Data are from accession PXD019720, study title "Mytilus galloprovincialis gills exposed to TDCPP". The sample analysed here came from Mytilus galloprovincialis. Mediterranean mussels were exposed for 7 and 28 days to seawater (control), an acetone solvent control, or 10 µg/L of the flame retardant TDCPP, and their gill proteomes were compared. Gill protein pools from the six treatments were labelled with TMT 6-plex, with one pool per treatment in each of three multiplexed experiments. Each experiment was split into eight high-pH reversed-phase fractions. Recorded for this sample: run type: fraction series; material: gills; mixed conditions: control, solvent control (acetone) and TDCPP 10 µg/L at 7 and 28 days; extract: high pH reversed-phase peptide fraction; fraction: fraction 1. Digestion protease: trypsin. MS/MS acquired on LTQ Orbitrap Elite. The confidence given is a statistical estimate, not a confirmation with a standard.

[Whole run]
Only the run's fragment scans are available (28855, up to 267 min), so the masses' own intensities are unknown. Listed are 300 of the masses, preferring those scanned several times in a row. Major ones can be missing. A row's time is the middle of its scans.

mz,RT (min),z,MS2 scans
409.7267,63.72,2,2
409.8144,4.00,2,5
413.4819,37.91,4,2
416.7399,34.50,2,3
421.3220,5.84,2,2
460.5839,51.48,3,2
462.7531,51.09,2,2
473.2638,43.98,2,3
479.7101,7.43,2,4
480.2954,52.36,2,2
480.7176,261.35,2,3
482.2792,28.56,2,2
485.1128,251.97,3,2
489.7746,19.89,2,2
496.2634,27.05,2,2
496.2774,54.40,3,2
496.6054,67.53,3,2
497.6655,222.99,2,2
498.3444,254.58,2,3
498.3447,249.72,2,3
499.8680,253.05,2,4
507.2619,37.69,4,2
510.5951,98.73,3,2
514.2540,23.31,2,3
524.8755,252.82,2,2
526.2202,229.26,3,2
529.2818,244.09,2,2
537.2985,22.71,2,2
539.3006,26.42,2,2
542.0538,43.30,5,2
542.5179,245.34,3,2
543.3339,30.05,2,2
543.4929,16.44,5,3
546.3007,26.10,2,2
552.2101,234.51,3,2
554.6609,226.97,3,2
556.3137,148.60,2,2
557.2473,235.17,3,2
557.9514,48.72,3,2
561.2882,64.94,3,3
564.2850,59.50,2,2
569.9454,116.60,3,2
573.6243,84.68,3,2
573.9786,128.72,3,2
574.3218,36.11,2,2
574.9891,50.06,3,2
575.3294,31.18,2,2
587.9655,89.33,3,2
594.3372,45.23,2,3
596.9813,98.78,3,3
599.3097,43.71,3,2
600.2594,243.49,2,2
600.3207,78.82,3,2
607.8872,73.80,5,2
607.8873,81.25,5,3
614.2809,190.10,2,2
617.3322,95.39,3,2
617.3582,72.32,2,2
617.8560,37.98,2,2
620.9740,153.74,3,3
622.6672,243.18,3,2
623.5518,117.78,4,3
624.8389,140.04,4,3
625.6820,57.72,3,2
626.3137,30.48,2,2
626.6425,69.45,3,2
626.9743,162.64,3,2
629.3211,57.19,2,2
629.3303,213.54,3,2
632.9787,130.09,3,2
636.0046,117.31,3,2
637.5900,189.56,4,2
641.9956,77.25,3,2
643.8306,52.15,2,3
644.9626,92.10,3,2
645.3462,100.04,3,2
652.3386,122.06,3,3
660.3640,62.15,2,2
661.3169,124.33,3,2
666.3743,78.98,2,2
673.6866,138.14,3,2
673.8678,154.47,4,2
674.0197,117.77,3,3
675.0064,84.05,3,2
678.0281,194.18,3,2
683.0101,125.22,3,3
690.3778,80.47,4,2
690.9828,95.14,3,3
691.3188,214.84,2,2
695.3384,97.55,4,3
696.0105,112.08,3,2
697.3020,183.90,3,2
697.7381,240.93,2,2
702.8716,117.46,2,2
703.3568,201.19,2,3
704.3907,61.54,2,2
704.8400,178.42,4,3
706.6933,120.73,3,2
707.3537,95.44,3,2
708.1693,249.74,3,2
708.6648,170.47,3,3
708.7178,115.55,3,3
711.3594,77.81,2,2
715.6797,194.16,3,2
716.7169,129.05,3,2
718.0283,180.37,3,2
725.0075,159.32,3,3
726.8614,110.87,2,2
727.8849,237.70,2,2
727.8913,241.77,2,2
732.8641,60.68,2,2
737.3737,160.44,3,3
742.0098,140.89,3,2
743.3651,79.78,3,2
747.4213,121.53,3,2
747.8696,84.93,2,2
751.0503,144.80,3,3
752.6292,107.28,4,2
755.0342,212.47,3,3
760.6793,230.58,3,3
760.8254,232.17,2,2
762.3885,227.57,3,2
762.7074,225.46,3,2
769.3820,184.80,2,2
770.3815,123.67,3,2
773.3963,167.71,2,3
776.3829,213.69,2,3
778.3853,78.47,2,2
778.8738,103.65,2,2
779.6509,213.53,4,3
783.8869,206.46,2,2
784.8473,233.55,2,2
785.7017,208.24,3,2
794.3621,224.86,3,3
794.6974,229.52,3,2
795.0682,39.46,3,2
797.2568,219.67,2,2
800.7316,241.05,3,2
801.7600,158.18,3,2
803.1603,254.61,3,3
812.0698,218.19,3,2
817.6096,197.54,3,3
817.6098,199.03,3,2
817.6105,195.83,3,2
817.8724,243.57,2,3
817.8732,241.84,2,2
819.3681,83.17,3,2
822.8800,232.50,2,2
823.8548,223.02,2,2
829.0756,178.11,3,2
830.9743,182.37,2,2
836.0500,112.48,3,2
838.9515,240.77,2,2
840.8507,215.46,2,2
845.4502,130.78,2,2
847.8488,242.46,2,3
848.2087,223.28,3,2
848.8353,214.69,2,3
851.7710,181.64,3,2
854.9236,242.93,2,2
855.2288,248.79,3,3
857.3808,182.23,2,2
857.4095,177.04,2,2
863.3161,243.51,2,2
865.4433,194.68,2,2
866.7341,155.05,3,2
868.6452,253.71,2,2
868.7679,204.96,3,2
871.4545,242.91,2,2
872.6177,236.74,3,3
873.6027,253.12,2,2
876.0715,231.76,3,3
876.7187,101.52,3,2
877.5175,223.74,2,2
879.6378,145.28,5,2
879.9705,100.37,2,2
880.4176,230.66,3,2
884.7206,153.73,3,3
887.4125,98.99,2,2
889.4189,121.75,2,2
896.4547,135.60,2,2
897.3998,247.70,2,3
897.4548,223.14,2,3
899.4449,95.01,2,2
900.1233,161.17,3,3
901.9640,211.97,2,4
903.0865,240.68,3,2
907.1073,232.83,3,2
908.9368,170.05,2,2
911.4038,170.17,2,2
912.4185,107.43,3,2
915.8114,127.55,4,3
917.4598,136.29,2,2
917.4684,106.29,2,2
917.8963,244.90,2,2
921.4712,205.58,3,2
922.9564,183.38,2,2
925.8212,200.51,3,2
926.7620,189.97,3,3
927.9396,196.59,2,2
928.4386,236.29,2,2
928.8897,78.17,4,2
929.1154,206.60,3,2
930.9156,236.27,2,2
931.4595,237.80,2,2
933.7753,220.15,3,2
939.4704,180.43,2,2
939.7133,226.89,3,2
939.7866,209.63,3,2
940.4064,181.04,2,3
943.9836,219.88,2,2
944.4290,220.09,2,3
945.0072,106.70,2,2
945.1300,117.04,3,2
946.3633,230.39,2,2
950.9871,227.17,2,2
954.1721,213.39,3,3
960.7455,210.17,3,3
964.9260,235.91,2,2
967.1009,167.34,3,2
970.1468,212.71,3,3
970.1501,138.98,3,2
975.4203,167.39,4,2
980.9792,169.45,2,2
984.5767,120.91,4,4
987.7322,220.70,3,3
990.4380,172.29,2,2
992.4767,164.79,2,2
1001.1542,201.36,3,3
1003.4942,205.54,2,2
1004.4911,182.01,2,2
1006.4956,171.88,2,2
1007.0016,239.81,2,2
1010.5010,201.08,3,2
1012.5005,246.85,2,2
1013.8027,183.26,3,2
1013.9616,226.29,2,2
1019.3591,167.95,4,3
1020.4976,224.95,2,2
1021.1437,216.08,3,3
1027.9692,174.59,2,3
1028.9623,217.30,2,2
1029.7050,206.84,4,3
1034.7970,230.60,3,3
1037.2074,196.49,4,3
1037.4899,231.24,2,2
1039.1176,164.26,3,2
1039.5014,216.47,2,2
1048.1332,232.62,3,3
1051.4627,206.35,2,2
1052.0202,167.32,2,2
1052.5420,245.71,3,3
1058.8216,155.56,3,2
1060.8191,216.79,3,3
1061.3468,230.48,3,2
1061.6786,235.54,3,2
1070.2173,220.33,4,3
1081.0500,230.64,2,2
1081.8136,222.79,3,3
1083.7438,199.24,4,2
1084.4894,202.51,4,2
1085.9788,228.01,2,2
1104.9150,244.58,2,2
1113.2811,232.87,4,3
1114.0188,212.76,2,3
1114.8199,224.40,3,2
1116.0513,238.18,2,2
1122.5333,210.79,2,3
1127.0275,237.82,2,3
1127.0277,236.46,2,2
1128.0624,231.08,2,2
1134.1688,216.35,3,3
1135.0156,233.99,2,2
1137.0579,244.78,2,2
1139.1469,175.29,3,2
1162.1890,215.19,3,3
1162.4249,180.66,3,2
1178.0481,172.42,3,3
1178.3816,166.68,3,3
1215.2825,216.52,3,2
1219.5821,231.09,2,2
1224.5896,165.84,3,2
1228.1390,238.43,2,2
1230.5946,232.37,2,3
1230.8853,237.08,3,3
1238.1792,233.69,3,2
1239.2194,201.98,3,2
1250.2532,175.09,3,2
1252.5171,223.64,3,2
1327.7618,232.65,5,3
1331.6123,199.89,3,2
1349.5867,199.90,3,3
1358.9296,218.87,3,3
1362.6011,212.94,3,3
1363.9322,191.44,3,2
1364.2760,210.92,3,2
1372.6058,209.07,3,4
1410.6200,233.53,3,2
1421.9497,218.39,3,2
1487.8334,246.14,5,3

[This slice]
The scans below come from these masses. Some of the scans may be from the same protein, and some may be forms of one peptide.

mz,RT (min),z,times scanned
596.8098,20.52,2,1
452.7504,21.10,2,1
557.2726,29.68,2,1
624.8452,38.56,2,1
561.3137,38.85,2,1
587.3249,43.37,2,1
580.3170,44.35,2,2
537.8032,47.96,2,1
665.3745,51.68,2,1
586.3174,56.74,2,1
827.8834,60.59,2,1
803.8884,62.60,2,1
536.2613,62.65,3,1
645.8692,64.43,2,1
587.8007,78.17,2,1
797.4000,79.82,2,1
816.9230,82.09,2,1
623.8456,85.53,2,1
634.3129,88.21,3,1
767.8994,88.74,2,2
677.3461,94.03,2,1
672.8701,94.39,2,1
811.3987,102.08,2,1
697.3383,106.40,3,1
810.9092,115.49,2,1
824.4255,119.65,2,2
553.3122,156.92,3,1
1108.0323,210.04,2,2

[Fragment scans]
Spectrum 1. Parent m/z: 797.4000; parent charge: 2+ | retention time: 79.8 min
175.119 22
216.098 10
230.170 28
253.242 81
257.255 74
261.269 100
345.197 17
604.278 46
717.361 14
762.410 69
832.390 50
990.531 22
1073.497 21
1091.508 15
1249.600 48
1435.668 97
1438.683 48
Ion assignments:
762.410: y7
832.390: b6
1249.600: y12
604.278: b4
230.170: whole tag
990.531: y9
175.119: y1
1073.497: b9-H2O
345.197: b1
1091.508: b9
717.361: b5
216.098: int(SQ)
Proposed peptide: [TMT6plex]-DGSDIDASTISQR
Posterior probability: 99%
Other contenders: nothing close

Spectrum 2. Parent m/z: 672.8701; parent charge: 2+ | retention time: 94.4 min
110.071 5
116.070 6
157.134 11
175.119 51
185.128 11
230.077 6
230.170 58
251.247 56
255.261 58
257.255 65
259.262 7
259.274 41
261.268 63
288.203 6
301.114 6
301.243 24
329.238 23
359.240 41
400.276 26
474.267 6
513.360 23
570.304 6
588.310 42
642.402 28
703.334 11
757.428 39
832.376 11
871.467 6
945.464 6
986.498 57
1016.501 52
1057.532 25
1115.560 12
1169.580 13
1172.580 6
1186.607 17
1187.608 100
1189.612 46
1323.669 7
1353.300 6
Ion assignments:
230.170: whole tag
986.498: b7
1016.501: y9
175.119: y1
588.310: y5
359.240: y3
757.428: b5
642.402: b4
400.276: b2
1057.532: b8
301.243: a1
513.360: b3
329.238: b1
703.334: y6
157.134: int(AL-CO)
185.128: int(AL)
832.376: y7
230.077: int(DN)
288.203: y2
871.467: b6
945.464: y8
474.267: y4
570.304: y5-H2O
301.114: int(NDA)
Proposed peptide: [TMT6plex]-VALEDNDAIR
Posterior probability: 99%
Other contenders: nothing close

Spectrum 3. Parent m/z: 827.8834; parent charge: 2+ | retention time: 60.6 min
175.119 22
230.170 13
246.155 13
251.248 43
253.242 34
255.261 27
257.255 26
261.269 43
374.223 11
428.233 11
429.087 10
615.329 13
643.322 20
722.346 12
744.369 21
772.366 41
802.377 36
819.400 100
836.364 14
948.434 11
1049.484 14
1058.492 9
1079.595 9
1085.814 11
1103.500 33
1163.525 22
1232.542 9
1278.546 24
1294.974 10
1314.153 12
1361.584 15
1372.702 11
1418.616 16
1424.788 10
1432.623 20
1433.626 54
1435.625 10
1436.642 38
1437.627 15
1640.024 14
Ion assignments:
819.400: y7
772.366: b5-CH4SO
802.377: y7-NH3
1278.546: y11
1163.525: y10
175.119: y1
643.322: b4-CH4SO
836.364: b5
1049.484: y9
246.155: y2
230.170: whole tag
722.346: y6
948.434: y8
428.233: b2-CH4SO
Proposed peptide: [TMT6plex]-M[Oxidation]DNTEPPYSEAR
Posterior probability: 99%
Other contenders: nothing close

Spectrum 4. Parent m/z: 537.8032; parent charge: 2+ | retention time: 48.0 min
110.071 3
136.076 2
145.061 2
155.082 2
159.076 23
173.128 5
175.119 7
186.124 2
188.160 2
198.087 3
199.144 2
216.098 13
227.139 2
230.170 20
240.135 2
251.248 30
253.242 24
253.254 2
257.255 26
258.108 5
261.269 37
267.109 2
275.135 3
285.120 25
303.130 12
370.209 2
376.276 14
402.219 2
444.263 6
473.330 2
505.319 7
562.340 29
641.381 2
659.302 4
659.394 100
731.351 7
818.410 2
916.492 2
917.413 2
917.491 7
Ion assignments:
659.394: y4
562.340: y3
285.120: b4-H2O
159.076: b2
230.170: whole tag
376.276: y1
216.098: b3
303.130: b4
505.319: y2
275.135: a4
198.087: b3-H2O
155.082: int(PG)
641.381: y4-H2O
145.061: int(GS)
Proposed peptide: SAGSIPGEK[TMT6plex]
Posterior probability: 99%
Other contenders: nothing close

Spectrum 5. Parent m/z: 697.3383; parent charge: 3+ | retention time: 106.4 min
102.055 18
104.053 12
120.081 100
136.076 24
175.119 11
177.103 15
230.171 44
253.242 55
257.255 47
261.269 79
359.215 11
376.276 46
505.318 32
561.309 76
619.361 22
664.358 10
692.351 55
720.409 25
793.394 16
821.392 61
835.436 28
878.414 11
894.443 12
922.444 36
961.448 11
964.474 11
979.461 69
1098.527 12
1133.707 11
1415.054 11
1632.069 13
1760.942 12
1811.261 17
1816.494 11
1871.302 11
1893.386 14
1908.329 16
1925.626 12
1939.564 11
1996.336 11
Ion assignments:
120.081: imm(F)
561.309: b3
979.461: b7
821.392: b5
692.351: b4
376.276: y1
230.171: whole tag
922.444: b6
505.318: y2
835.436: y5
720.409: y4
619.361: y3
102.055: imm(E)
793.394: a5
104.053: imm(M)
894.443: a6
359.215: b1
961.448: b7-H2O
964.474: y6
664.358: a4
Proposed peptide: [TMT6plex]-ETTMETGFEDTNEK[TMT6plex]
Posterior probability: 99%
Other contenders: nothing close

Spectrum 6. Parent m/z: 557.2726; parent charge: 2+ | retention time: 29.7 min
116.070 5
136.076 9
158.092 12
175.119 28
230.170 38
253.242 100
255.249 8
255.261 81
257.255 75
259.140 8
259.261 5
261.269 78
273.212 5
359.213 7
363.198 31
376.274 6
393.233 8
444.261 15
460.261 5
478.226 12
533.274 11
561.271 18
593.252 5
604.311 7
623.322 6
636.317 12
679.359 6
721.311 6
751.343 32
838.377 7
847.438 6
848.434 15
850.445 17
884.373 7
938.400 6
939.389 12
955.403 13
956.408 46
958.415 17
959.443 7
Ion assignments:
230.170: whole tag
751.343: b4
363.198: y3
175.119: y1
158.092: y1-NH3
636.317: b3
478.226: y4
136.076: imm(Y)
393.233: b1
259.140: y2-NH3
838.377: b5
721.311: y6
593.252: y5
Proposed peptide: [TMT6plex]-YQDDSTR
Posterior probability: 99%
Other contenders: nothing close

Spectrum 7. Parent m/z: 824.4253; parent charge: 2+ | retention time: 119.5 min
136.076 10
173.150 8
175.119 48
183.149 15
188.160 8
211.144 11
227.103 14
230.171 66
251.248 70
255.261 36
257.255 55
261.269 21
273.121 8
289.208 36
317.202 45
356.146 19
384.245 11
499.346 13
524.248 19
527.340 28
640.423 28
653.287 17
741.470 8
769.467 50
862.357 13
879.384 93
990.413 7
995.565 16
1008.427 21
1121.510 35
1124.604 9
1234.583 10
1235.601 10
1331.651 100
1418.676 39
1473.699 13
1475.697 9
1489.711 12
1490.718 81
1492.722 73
Ion assignments:
1331.651: y11
879.384: y7
230.171: whole tag
769.467: b5
175.119: y1
317.202: b1
289.208: a1
1121.510: y9
527.340: b3
640.423: b4
1008.427: y8
356.146: int(EPE)
524.248: y4
653.287: y5
995.565: b7
183.149: int(PI-CO)
227.103: int(EP)
499.346: a3
862.357: y7-NH3
211.144: int(PI)
136.076: imm(Y)
1124.604: b8
741.470: a5
273.121: y2-NH3
990.413: y8-H2O
Proposed peptide: [TMT6plex]-SPILEPEEYADR
Posterior probability: 99%
Other contenders: nothing close

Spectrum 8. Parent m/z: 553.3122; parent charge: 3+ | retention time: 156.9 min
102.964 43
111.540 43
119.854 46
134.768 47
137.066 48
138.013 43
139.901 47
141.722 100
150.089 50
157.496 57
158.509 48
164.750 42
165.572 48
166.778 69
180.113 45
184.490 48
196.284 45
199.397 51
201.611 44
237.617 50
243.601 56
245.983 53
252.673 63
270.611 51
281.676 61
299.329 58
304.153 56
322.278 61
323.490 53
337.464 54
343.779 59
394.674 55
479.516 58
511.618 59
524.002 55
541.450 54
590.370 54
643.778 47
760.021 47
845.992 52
Ion assignments: none
Proposed peptide: unknown

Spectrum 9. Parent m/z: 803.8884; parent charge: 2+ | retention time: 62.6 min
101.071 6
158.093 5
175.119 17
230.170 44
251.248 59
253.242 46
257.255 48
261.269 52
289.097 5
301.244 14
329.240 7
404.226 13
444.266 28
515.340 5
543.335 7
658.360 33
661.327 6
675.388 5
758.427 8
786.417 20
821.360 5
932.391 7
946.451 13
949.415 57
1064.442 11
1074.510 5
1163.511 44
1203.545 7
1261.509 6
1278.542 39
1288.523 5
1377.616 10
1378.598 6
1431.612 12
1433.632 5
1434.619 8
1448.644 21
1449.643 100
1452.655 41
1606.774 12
Ion assignments:
949.415: y8
1163.511: y10
230.170: whole tag
1278.542: y11
658.360: b4
444.266: b2
786.417: b5
175.119: y1
301.244: a1
404.226: y4
946.451: b6
1606.774: precursor
1064.442: y9
758.427: a5
932.391: y8-NH3
1203.545: b8
329.240: b1
543.335: b3
661.327: y6
101.071: imm(Q)
1261.509: y11-NH3
289.097: int(QC[Carbamidomethyl])
158.093: y1-NH3
821.360: y7
515.340: a3
1074.510: b7
Proposed peptide: [TMT6plex]-VDVDQC[Carbamidomethyl]QETGAR
Posterior probability: 99%
Other contenders: nothing close

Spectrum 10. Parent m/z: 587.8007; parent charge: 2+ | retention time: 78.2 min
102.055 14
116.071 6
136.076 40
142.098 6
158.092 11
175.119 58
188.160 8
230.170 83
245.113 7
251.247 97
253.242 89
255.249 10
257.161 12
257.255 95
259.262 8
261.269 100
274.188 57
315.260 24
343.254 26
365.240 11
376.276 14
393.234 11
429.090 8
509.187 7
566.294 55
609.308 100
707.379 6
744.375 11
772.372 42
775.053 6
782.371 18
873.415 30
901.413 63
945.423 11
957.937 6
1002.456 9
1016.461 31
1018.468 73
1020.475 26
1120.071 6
Ion assignments:
609.308: b3
230.170: whole tag
901.413: b5
175.119: y1
274.188: y2
566.294: y4
772.372: b4
136.076: imm(Y)
873.415: a5
782.371: y6
102.055: imm(E)
257.161: y2-NH3
365.240: a1
744.375: a4
158.092: y1-NH3
393.234: b1
509.187: int(TDYE)
Proposed peptide: [TMT6plex]-YTDYEVR
Posterior probability: 98%
Other contenders: nothing close

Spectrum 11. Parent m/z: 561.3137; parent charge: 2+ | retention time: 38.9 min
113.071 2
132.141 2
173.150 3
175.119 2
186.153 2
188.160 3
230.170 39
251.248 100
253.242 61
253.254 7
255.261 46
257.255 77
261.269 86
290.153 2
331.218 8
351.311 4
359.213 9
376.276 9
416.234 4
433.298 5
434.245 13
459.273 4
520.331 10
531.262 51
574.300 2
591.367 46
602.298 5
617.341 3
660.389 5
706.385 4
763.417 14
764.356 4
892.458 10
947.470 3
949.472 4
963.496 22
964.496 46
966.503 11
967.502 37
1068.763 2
Ion assignments:
531.262: b3
591.367: y4
230.170: whole tag
763.417: y6
520.331: y3
376.276: y1
359.213: b1
331.218: a1
433.298: y2
602.298: b4
416.234: b2
574.300: a4
Proposed peptide: [TMT6plex]-EGN[Deamidated]ASGK[TMT6plex]
Posterior probability: 99%
Other contenders: nothing close

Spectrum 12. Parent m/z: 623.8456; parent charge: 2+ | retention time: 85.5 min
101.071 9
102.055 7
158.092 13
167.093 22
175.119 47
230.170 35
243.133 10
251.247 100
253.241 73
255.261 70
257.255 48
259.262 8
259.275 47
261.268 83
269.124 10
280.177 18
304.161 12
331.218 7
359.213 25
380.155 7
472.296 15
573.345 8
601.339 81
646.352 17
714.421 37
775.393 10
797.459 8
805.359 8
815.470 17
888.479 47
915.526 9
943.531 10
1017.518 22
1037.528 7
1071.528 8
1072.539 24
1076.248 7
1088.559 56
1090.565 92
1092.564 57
Ion assignments:
601.339: b3
888.479: y7
175.119: y1
714.421: b4
230.170: whole tag
359.213: b1
646.352: y5
815.470: b5
472.296: b2
158.092: y1-NH3
304.161: y2
943.531: b6
775.393: y6
101.071: imm(Q)
797.459: b5-H2O
573.345: a3
331.218: a1
102.055: imm(E)
Proposed peptide: [TMT6plex]-ELELTQER
Posterior probability: 99%
Other contenders: nothing close

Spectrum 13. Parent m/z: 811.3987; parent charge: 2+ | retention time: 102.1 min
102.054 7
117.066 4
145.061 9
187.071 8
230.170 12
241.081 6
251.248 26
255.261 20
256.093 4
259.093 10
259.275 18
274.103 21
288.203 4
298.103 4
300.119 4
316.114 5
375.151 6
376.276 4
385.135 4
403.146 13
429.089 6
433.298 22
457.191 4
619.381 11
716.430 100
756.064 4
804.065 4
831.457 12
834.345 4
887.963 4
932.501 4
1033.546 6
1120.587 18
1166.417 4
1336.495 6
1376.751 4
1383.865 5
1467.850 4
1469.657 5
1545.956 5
Ion assignments:
716.430: y4
433.298: y2
274.103: b3
1120.587: y8
403.146: b4
230.170: whole tag
831.457: y5
619.381: y3
259.093: int(EE)
145.061: b2
187.071: int(GE)
102.054: imm(E)
375.151: a4
1033.546: y7
241.081: int(EE-H2O)
316.114: int(GEE)
376.276: y1
932.501: y6
385.135: b4-H2O
256.093: b3-H2O
298.103: int(GEE-H2O)
117.066: a2
Proposed peptide: SGEEVSTTDPWGK[TMT6plex]
Posterior probability: 99%
Other contenders: nothing close

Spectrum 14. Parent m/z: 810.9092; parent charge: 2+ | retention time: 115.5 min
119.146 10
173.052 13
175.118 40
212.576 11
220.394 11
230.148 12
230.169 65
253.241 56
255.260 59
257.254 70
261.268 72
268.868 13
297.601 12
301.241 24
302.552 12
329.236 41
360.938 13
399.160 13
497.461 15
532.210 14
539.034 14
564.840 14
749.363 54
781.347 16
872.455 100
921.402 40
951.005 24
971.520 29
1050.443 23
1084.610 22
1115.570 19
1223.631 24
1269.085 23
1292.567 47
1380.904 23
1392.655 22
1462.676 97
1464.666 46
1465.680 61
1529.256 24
Ion assignments:
872.455: b6
230.169: whole tag
749.363: y6
1292.567: y11
329.236: b1
921.402: y8
175.118: y1
971.520: b7
301.241: a1
1050.443: y9
1084.610: b8
Proposed peptide: [TMT6plex]-VIEEGDVLC[Carbamidomethyl]SDR
Posterior probability: 99%
Other contenders: nothing close

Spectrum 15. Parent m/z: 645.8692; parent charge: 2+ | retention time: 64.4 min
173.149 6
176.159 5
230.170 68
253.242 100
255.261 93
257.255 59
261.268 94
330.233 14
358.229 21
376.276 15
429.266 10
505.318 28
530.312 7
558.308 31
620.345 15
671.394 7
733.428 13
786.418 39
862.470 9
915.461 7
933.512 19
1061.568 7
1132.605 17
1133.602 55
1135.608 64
Ion assignments:
230.170: whole tag
786.418: b5
558.308: b3
505.318: y2
358.229: b1
933.512: y6
376.276: y1
620.345: y3
330.233: a1
733.428: y4
429.266: b2
862.470: y5
530.312: a3
915.461: b6
671.394: b4
Proposed peptide: [TMT6plex]-QAEIDEK[TMT6plex]
Posterior probability: 99%
Other contenders: nothing close

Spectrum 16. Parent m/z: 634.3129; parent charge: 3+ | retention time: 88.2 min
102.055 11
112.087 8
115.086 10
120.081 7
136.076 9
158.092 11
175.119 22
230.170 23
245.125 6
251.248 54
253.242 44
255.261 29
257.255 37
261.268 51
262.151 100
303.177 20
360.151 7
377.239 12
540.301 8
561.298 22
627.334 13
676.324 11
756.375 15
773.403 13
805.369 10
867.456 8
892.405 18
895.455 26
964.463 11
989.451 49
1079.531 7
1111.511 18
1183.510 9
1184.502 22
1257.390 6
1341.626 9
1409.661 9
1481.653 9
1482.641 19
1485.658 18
Ion assignments:
262.151: y2
989.451: y9
895.455: b5-NH3
230.170: whole tag
561.298: y5
175.119: y1
892.405: y8
756.375: b4
627.334: b3
377.239: b1
158.092: y1-NH3
102.055: imm(E)
676.324: y6
805.369: y7
136.076: imm(Y)
540.301: b2
112.087: imm(R-NH3)
120.081: imm(F)
1079.531: b7-NH3
360.151: y3-NH3
245.125: y2-NH3
Proposed peptide: [TMT6plex]-FYSERPSEDAIDSR
Posterior probability: 99%
Other contenders: nothing close

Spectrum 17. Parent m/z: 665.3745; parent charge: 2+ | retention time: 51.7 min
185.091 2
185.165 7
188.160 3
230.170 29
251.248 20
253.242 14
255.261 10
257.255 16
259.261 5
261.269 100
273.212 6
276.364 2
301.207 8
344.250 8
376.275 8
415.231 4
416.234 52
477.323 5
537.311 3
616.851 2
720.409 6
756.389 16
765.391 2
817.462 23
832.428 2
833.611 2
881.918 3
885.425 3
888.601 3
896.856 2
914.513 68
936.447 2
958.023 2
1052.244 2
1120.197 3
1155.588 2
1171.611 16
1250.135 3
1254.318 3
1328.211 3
Ion assignments:
914.513: y6
416.234: b2
230.170: whole tag
817.462: y5
376.275: y1
301.207: b1
273.212: a1
720.409: y4
477.323: y2
Proposed peptide: [TMT6plex]-ADPPNETK[TMT6plex]
Posterior probability: 99%
Other contenders: nothing close

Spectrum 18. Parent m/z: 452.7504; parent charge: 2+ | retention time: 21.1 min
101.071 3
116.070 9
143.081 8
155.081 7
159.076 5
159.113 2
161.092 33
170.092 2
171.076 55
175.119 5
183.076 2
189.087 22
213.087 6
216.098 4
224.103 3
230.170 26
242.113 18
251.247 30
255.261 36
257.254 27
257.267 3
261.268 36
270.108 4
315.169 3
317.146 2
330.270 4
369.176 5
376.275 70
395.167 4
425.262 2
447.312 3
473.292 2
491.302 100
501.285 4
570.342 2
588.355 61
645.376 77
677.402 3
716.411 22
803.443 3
Ion assignments:
491.302: y2
645.376: y4
376.275: y1
588.355: y3
171.076: b2-H2O
161.092: a2
230.170: whole tag
189.087: b2
716.411: y5
242.113: b3-H2O
155.081: int(GP)
213.087: int(PD)
159.076: int(SA)
270.108: int(GPD)
216.098: int(SAG)
803.443: y6
473.292: y2-H2O
570.342: y3-H2O
317.146: b4
Proposed peptide: TSAGPDK[TMT6plex]
Posterior probability: 99%
Other contenders: nothing close

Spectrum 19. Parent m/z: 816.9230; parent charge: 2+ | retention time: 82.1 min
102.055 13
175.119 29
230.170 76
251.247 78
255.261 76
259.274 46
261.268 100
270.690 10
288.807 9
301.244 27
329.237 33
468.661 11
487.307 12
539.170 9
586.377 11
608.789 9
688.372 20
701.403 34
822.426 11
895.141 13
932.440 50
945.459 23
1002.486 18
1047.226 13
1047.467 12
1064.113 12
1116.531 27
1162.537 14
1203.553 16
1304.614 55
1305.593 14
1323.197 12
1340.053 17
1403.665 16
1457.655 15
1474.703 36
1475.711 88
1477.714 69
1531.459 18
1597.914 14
Ion assignments:
230.170: whole tag
1304.614: y12
932.440: y8
701.403: b5
329.237: b1
175.119: y1
1116.531: b9
301.244: a1
945.459: b7
688.372: y6
1002.486: b8
1203.553: y11
102.055: imm(E)
487.307: b3
1047.467: y9
586.377: b4
Proposed peptide: [TMT6plex]-VTGVDDEGNTLQR
Posterior probability: 99%
Other contenders: nothing close

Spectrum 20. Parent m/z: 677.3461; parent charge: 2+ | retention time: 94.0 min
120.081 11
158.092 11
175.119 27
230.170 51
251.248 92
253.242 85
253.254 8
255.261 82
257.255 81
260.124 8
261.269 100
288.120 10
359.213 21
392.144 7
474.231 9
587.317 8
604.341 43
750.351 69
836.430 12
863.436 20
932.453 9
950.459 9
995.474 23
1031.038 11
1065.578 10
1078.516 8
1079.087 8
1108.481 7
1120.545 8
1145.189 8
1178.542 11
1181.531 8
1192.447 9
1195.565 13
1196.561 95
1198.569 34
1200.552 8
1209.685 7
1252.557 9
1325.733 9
Ion assignments:
750.351: b4
230.170: whole tag
604.341: y5
175.119: y1
995.474: y8
359.213: b1
863.436: b5
120.081: imm(F)
158.092: y1-NH3
474.231: y4-NH3
932.453: b6-H2O
950.459: b6
587.317: y5-NH3
1078.516: b7
392.144: int(FED)
Proposed peptide: [TMT6plex]-EFEDLSQTR
Posterior probability: 99%
Other contenders: nothing close

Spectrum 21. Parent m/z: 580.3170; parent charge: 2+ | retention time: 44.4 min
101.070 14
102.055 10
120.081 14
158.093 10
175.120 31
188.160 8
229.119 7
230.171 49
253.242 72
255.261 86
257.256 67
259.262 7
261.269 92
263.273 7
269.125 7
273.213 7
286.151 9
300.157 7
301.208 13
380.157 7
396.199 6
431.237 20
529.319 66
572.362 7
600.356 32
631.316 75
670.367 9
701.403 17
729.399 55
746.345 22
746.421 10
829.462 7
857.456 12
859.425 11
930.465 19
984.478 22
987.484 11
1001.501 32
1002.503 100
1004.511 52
Ion assignments:
631.316: y5
529.319: b3
729.399: b5
230.171: whole tag
600.356: b4
175.120: y1
746.345: y6
431.237: y3
701.403: a5
101.070: imm(Q)
301.208: b1
857.456: b6
859.425: y7
158.093: y1-NH3
102.055: imm(E)
286.151: y2-NH3
300.157: int(LDA)
829.462: a6
273.213: a1
572.362: a4
Proposed peptide: [TMT6plex]-ALDAEQQR
Posterior probability: 99%
Other contenders: nothing close

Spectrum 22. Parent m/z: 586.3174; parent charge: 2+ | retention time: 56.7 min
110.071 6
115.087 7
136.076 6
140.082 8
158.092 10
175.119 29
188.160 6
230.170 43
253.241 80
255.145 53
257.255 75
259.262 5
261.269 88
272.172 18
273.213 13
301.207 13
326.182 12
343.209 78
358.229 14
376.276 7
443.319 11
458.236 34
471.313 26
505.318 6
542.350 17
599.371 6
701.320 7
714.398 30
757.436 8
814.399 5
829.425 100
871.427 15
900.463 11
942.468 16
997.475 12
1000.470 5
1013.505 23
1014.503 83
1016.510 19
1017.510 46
Ion assignments:
829.425: b7
343.209: y3
255.145: y2-NH3
230.170: whole tag
458.236: y4
714.398: b6
175.119: y1
471.313: b3
272.172: y2
542.350: b4
871.427: y9
358.229: b2
301.207: b1
273.213: a1
326.182: y3-NH3
443.319: a3
900.463: b8
158.092: y1-NH3
701.320: y7
599.371: b5
814.399: y8
Proposed peptide: [TMT6plex]-AGLAGDDAPR
Posterior probability: 99%
Other contenders: nothing close

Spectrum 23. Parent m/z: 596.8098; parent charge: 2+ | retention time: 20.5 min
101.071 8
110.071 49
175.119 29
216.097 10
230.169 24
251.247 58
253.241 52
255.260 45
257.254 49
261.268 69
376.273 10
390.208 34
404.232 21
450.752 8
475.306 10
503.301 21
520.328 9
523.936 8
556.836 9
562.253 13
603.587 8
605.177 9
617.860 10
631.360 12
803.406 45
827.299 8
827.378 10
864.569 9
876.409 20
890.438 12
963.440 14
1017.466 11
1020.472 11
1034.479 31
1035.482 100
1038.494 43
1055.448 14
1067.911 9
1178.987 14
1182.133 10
Ion assignments:
803.406: b6
390.208: y3
175.119: y1
230.169: whole tag
503.301: b3
404.232: b2
876.409: y8
562.253: y5
631.360: b4
890.438: b7
475.306: a3
101.071: imm(Q)
Proposed peptide: [TMT6plex]-SSVQGDSQR
Posterior probability: 99%
Other contenders: nothing close

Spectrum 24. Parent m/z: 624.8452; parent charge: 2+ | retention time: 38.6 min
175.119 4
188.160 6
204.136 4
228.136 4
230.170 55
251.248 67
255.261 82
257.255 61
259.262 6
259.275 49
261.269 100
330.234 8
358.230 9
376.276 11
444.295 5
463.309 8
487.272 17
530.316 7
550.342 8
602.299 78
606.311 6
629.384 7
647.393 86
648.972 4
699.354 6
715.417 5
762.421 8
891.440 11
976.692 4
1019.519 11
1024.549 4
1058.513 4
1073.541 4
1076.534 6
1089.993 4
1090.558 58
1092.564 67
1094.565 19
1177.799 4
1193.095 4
Ion assignments:
647.393: y4
602.299: b3
230.170: whole tag
487.272: b2
376.276: y1
358.230: b1
330.234: a1
762.421: y5
463.309: y2
550.342: y3
629.384: y4-H2O
699.354: b4
Proposed peptide: [TMT6plex]-QEDPSSK[TMT6plex]
Posterior probability: 99%
Other contenders: nothing close

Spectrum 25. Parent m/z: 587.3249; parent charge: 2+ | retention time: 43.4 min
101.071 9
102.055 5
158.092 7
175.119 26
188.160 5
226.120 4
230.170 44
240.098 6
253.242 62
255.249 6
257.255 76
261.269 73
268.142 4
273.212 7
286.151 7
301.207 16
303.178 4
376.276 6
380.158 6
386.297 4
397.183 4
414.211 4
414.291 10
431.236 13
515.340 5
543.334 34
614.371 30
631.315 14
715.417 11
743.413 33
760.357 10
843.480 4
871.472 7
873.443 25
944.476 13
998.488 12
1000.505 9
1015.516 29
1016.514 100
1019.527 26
Ion assignments:
230.170: whole tag
543.334: b3
743.413: b5
614.371: b4
175.119: y1
873.443: y7
301.207: b1
631.315: y5
431.236: y3
715.417: a5
414.291: b2
760.357: y6
101.071: imm(Q)
273.212: a1
871.472: b6
286.151: y2-NH3
158.092: y1-NH3
515.340: a3
102.055: imm(E)
303.178: y2
843.480: a6
414.211: y3-NH3
386.297: a2
Proposed peptide: [TMT6plex]-ALEAEQQR
Posterior probability: 99%
Other contenders: nothing close

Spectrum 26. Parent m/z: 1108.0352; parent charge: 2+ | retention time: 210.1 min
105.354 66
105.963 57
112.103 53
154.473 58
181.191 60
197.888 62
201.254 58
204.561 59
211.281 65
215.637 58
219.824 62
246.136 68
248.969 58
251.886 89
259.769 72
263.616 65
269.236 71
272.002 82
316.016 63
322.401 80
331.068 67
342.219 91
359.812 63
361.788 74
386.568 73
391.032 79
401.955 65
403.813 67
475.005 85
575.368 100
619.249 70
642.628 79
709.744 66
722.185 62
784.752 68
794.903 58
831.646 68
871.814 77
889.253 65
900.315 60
Ion assignments: none
Proposed peptide: unidentified

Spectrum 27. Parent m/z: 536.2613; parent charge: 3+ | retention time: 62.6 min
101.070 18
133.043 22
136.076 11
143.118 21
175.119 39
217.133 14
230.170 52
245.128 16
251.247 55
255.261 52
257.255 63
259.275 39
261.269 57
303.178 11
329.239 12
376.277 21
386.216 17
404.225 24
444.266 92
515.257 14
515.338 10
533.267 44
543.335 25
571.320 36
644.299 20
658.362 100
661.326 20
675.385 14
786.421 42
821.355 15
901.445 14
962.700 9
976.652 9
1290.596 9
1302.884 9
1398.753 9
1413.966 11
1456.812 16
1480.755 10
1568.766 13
The same neutral mass as scan 9, in a different charge state and at about the same time. Recurring here: that scan's b2, b3, b4, b5, y1, y4, y6 and y7.
Ion assignments:
658.362: b4
444.266: b2
230.170: whole tag
533.267: y5
786.421: b5
175.119: y1
543.335: b3
404.225: y4
133.043: imm(C(cam))
644.299: y6-NH3
661.326: y6
101.070: imm(Q)
386.216: y4-H2O
821.355: y7
515.257: y5-H2O
329.239: b1
303.178: y3
515.338: a3
Proposed peptide: [TMT6plex]-VDVDQC[Carbamidomethyl]QETGAR
Posterior probability: 99%
Other contenders: nothing close

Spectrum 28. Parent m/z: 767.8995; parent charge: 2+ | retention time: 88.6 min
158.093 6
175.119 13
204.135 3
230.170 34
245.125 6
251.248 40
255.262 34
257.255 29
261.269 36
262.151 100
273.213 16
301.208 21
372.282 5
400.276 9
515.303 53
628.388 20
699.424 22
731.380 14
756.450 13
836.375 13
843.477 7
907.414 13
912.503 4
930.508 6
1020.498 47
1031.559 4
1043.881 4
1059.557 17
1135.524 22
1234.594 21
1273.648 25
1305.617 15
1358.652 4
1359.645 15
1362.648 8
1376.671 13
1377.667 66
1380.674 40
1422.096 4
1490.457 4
Ion assignments:
262.151: y2
515.303: b3
1020.498: y10
230.170: whole tag
1273.648: b11
699.424: b5
1135.524: y11
1234.594: y12
301.208: b1
628.388: b4
1059.557: b9
273.213: a1
175.119: y1
756.450: b6
836.375: y8
907.414: y9
400.276: b2
843.477: b7
158.093: y1-NH3
245.125: y2-NH3
930.508: b8
372.282: a2
1031.559: a9
912.503: b8-H2O
Proposed peptide: [TMT6plex]-AVDLAGSSEVDSR
Posterior probability: 99%
Other contenders: nothing close

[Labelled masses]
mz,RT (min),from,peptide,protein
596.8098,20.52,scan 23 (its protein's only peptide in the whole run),[TMT6plex]-SSVQGDSQR,Uncharacterized protein (A0A8B6H3C7) (rests on one peptide)
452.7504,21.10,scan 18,TSAGPDK[TMT6plex],Uncharacterized protein (A0A8B6BMA1)
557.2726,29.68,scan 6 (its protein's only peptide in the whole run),[TMT6plex]-YQDDSTR,WSC domain-containing protein (A0A8B6CJD5) (rests on one peptide)
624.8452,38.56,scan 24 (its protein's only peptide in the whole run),[TMT6plex]-QEDPSSK[TMT6plex],Caspase family p20 domain-containing protein (A0A8B6CGE4) (rests on one peptide)
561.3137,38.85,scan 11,[TMT6plex]-EGN[Deamidated]ASGK[TMT6plex],EF1-alpha
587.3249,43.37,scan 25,[TMT6plex]-ALEAEQQR,VWFA domain-containing protein (A0A8B6CSF4)
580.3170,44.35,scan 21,[TMT6plex]-ALDAEQQR,VWFA domain-containing protein (A0A8B6CSF4)
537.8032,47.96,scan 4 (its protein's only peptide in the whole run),SAGSIPGEK[TMT6plex],RHD domain-containing protein (A0A8B6BWC1) (rests on one peptide)
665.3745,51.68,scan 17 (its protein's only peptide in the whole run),[TMT6plex]-ADPPNETK[TMT6plex],Alpha-D-galactose-binding lectin (B3EWR1) (rests on one peptide)
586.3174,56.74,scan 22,[TMT6plex]-AGLAGDDAPR,a variant or close relative of Actin (A0A8B6GYR0)
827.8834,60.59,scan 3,[TMT6plex]-M[Oxidation]DNTEPPYSEAR,EF1-alpha
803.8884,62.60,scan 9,[TMT6plex]-VDVDQC[Carbamidomethyl]QETGAR,Thioredoxin-like protein 1 (A0A8B6BNP8)
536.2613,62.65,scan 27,[TMT6plex]-VDVDQC[Carbamidomethyl]QETGAR,Thioredoxin-like protein 1 (A0A8B6BNP8)
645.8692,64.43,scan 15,[TMT6plex]-QAEIDEK[TMT6plex],Trichohyalin-plectin-homology domain-containing protein (A0A8B6CA14)
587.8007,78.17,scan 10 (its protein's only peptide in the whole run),[TMT6plex]-YTDYEVR,Sorting nexin-3 (A0A8B6CN16) (rests on one peptide)
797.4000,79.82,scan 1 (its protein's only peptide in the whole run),[TMT6plex]-DGSDIDASTISQR,Caspase-3 (A0A8B6HAG3) (rests on one peptide)
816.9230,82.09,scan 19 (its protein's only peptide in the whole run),[TMT6plex]-VTGVDDEGNTLQR,Hemicentin (A0A8B6H3R2) (rests on one peptide)
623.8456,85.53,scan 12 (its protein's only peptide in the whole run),[TMT6plex]-ELELTQER,Cilia- and flagella-associated protein 99 (A0A8B6FQK5) (rests on one peptide)
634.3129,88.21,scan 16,[TMT6plex]-FYSERPSEDAIDSR,EF-hand domain-containing family member C2 (A0A8B6FB46)
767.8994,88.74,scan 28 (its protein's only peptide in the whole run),[TMT6plex]-AVDLAGSSEVDSR,Doublecortin domain-containing protein (A0A8B6DSZ8) (rests on one peptide)
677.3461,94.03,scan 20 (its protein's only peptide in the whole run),[TMT6plex]-EFEDLSQTR,Uncharacterized protein (A0A8B6FIG8) (rests on one peptide)
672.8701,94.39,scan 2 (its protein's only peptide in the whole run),[TMT6plex]-VALEDNDAIR,Ectoine hydroxylase (A0A8B6EA29) (rests on one peptide)
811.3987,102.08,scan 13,SGEEVSTTDPWGK[TMT6plex],Uncharacterized protein (A0A8B6BMA1)
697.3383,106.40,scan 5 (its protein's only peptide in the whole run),[TMT6plex]-ETTMETGFEDTNEK[TMT6plex],Uncharacterized protein (A0A8B6GFL2) (rests on one peptide)
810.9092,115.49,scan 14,[TMT6plex]-VIEEGDVLC[Carbamidomethyl]SDR,Uncharacterized protein (A0A8B6BMQ0)
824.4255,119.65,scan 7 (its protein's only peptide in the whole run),[TMT6plex]-SPILEPEEYADR,Methyltransferase domain-containing protein (A0A8B6DHM6) (rests on one peptide)
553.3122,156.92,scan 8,unknown,-
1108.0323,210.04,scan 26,unknown,-

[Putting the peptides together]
- Scans 3 and 11: 2 peptides of Elongation factor 1-alpha (EF1-alpha, Q6BD10). These scans cover residues 155-166 and 220-226 of its 462 residues.
- Scans 13 and 18: 2 peptides of Uncharacterized protein (MGAL_10B091240, A0A8B6BMA1). These scans cover residues 57-63 and 69-81 of its 140 residues.
- Scans 21 and 25: 2 peptides of VWFA domain-containing protein (MGAL_10B006511, A0A8B6CSF4). These scans cover residues 338-345 and 357-364 of its 937 residues.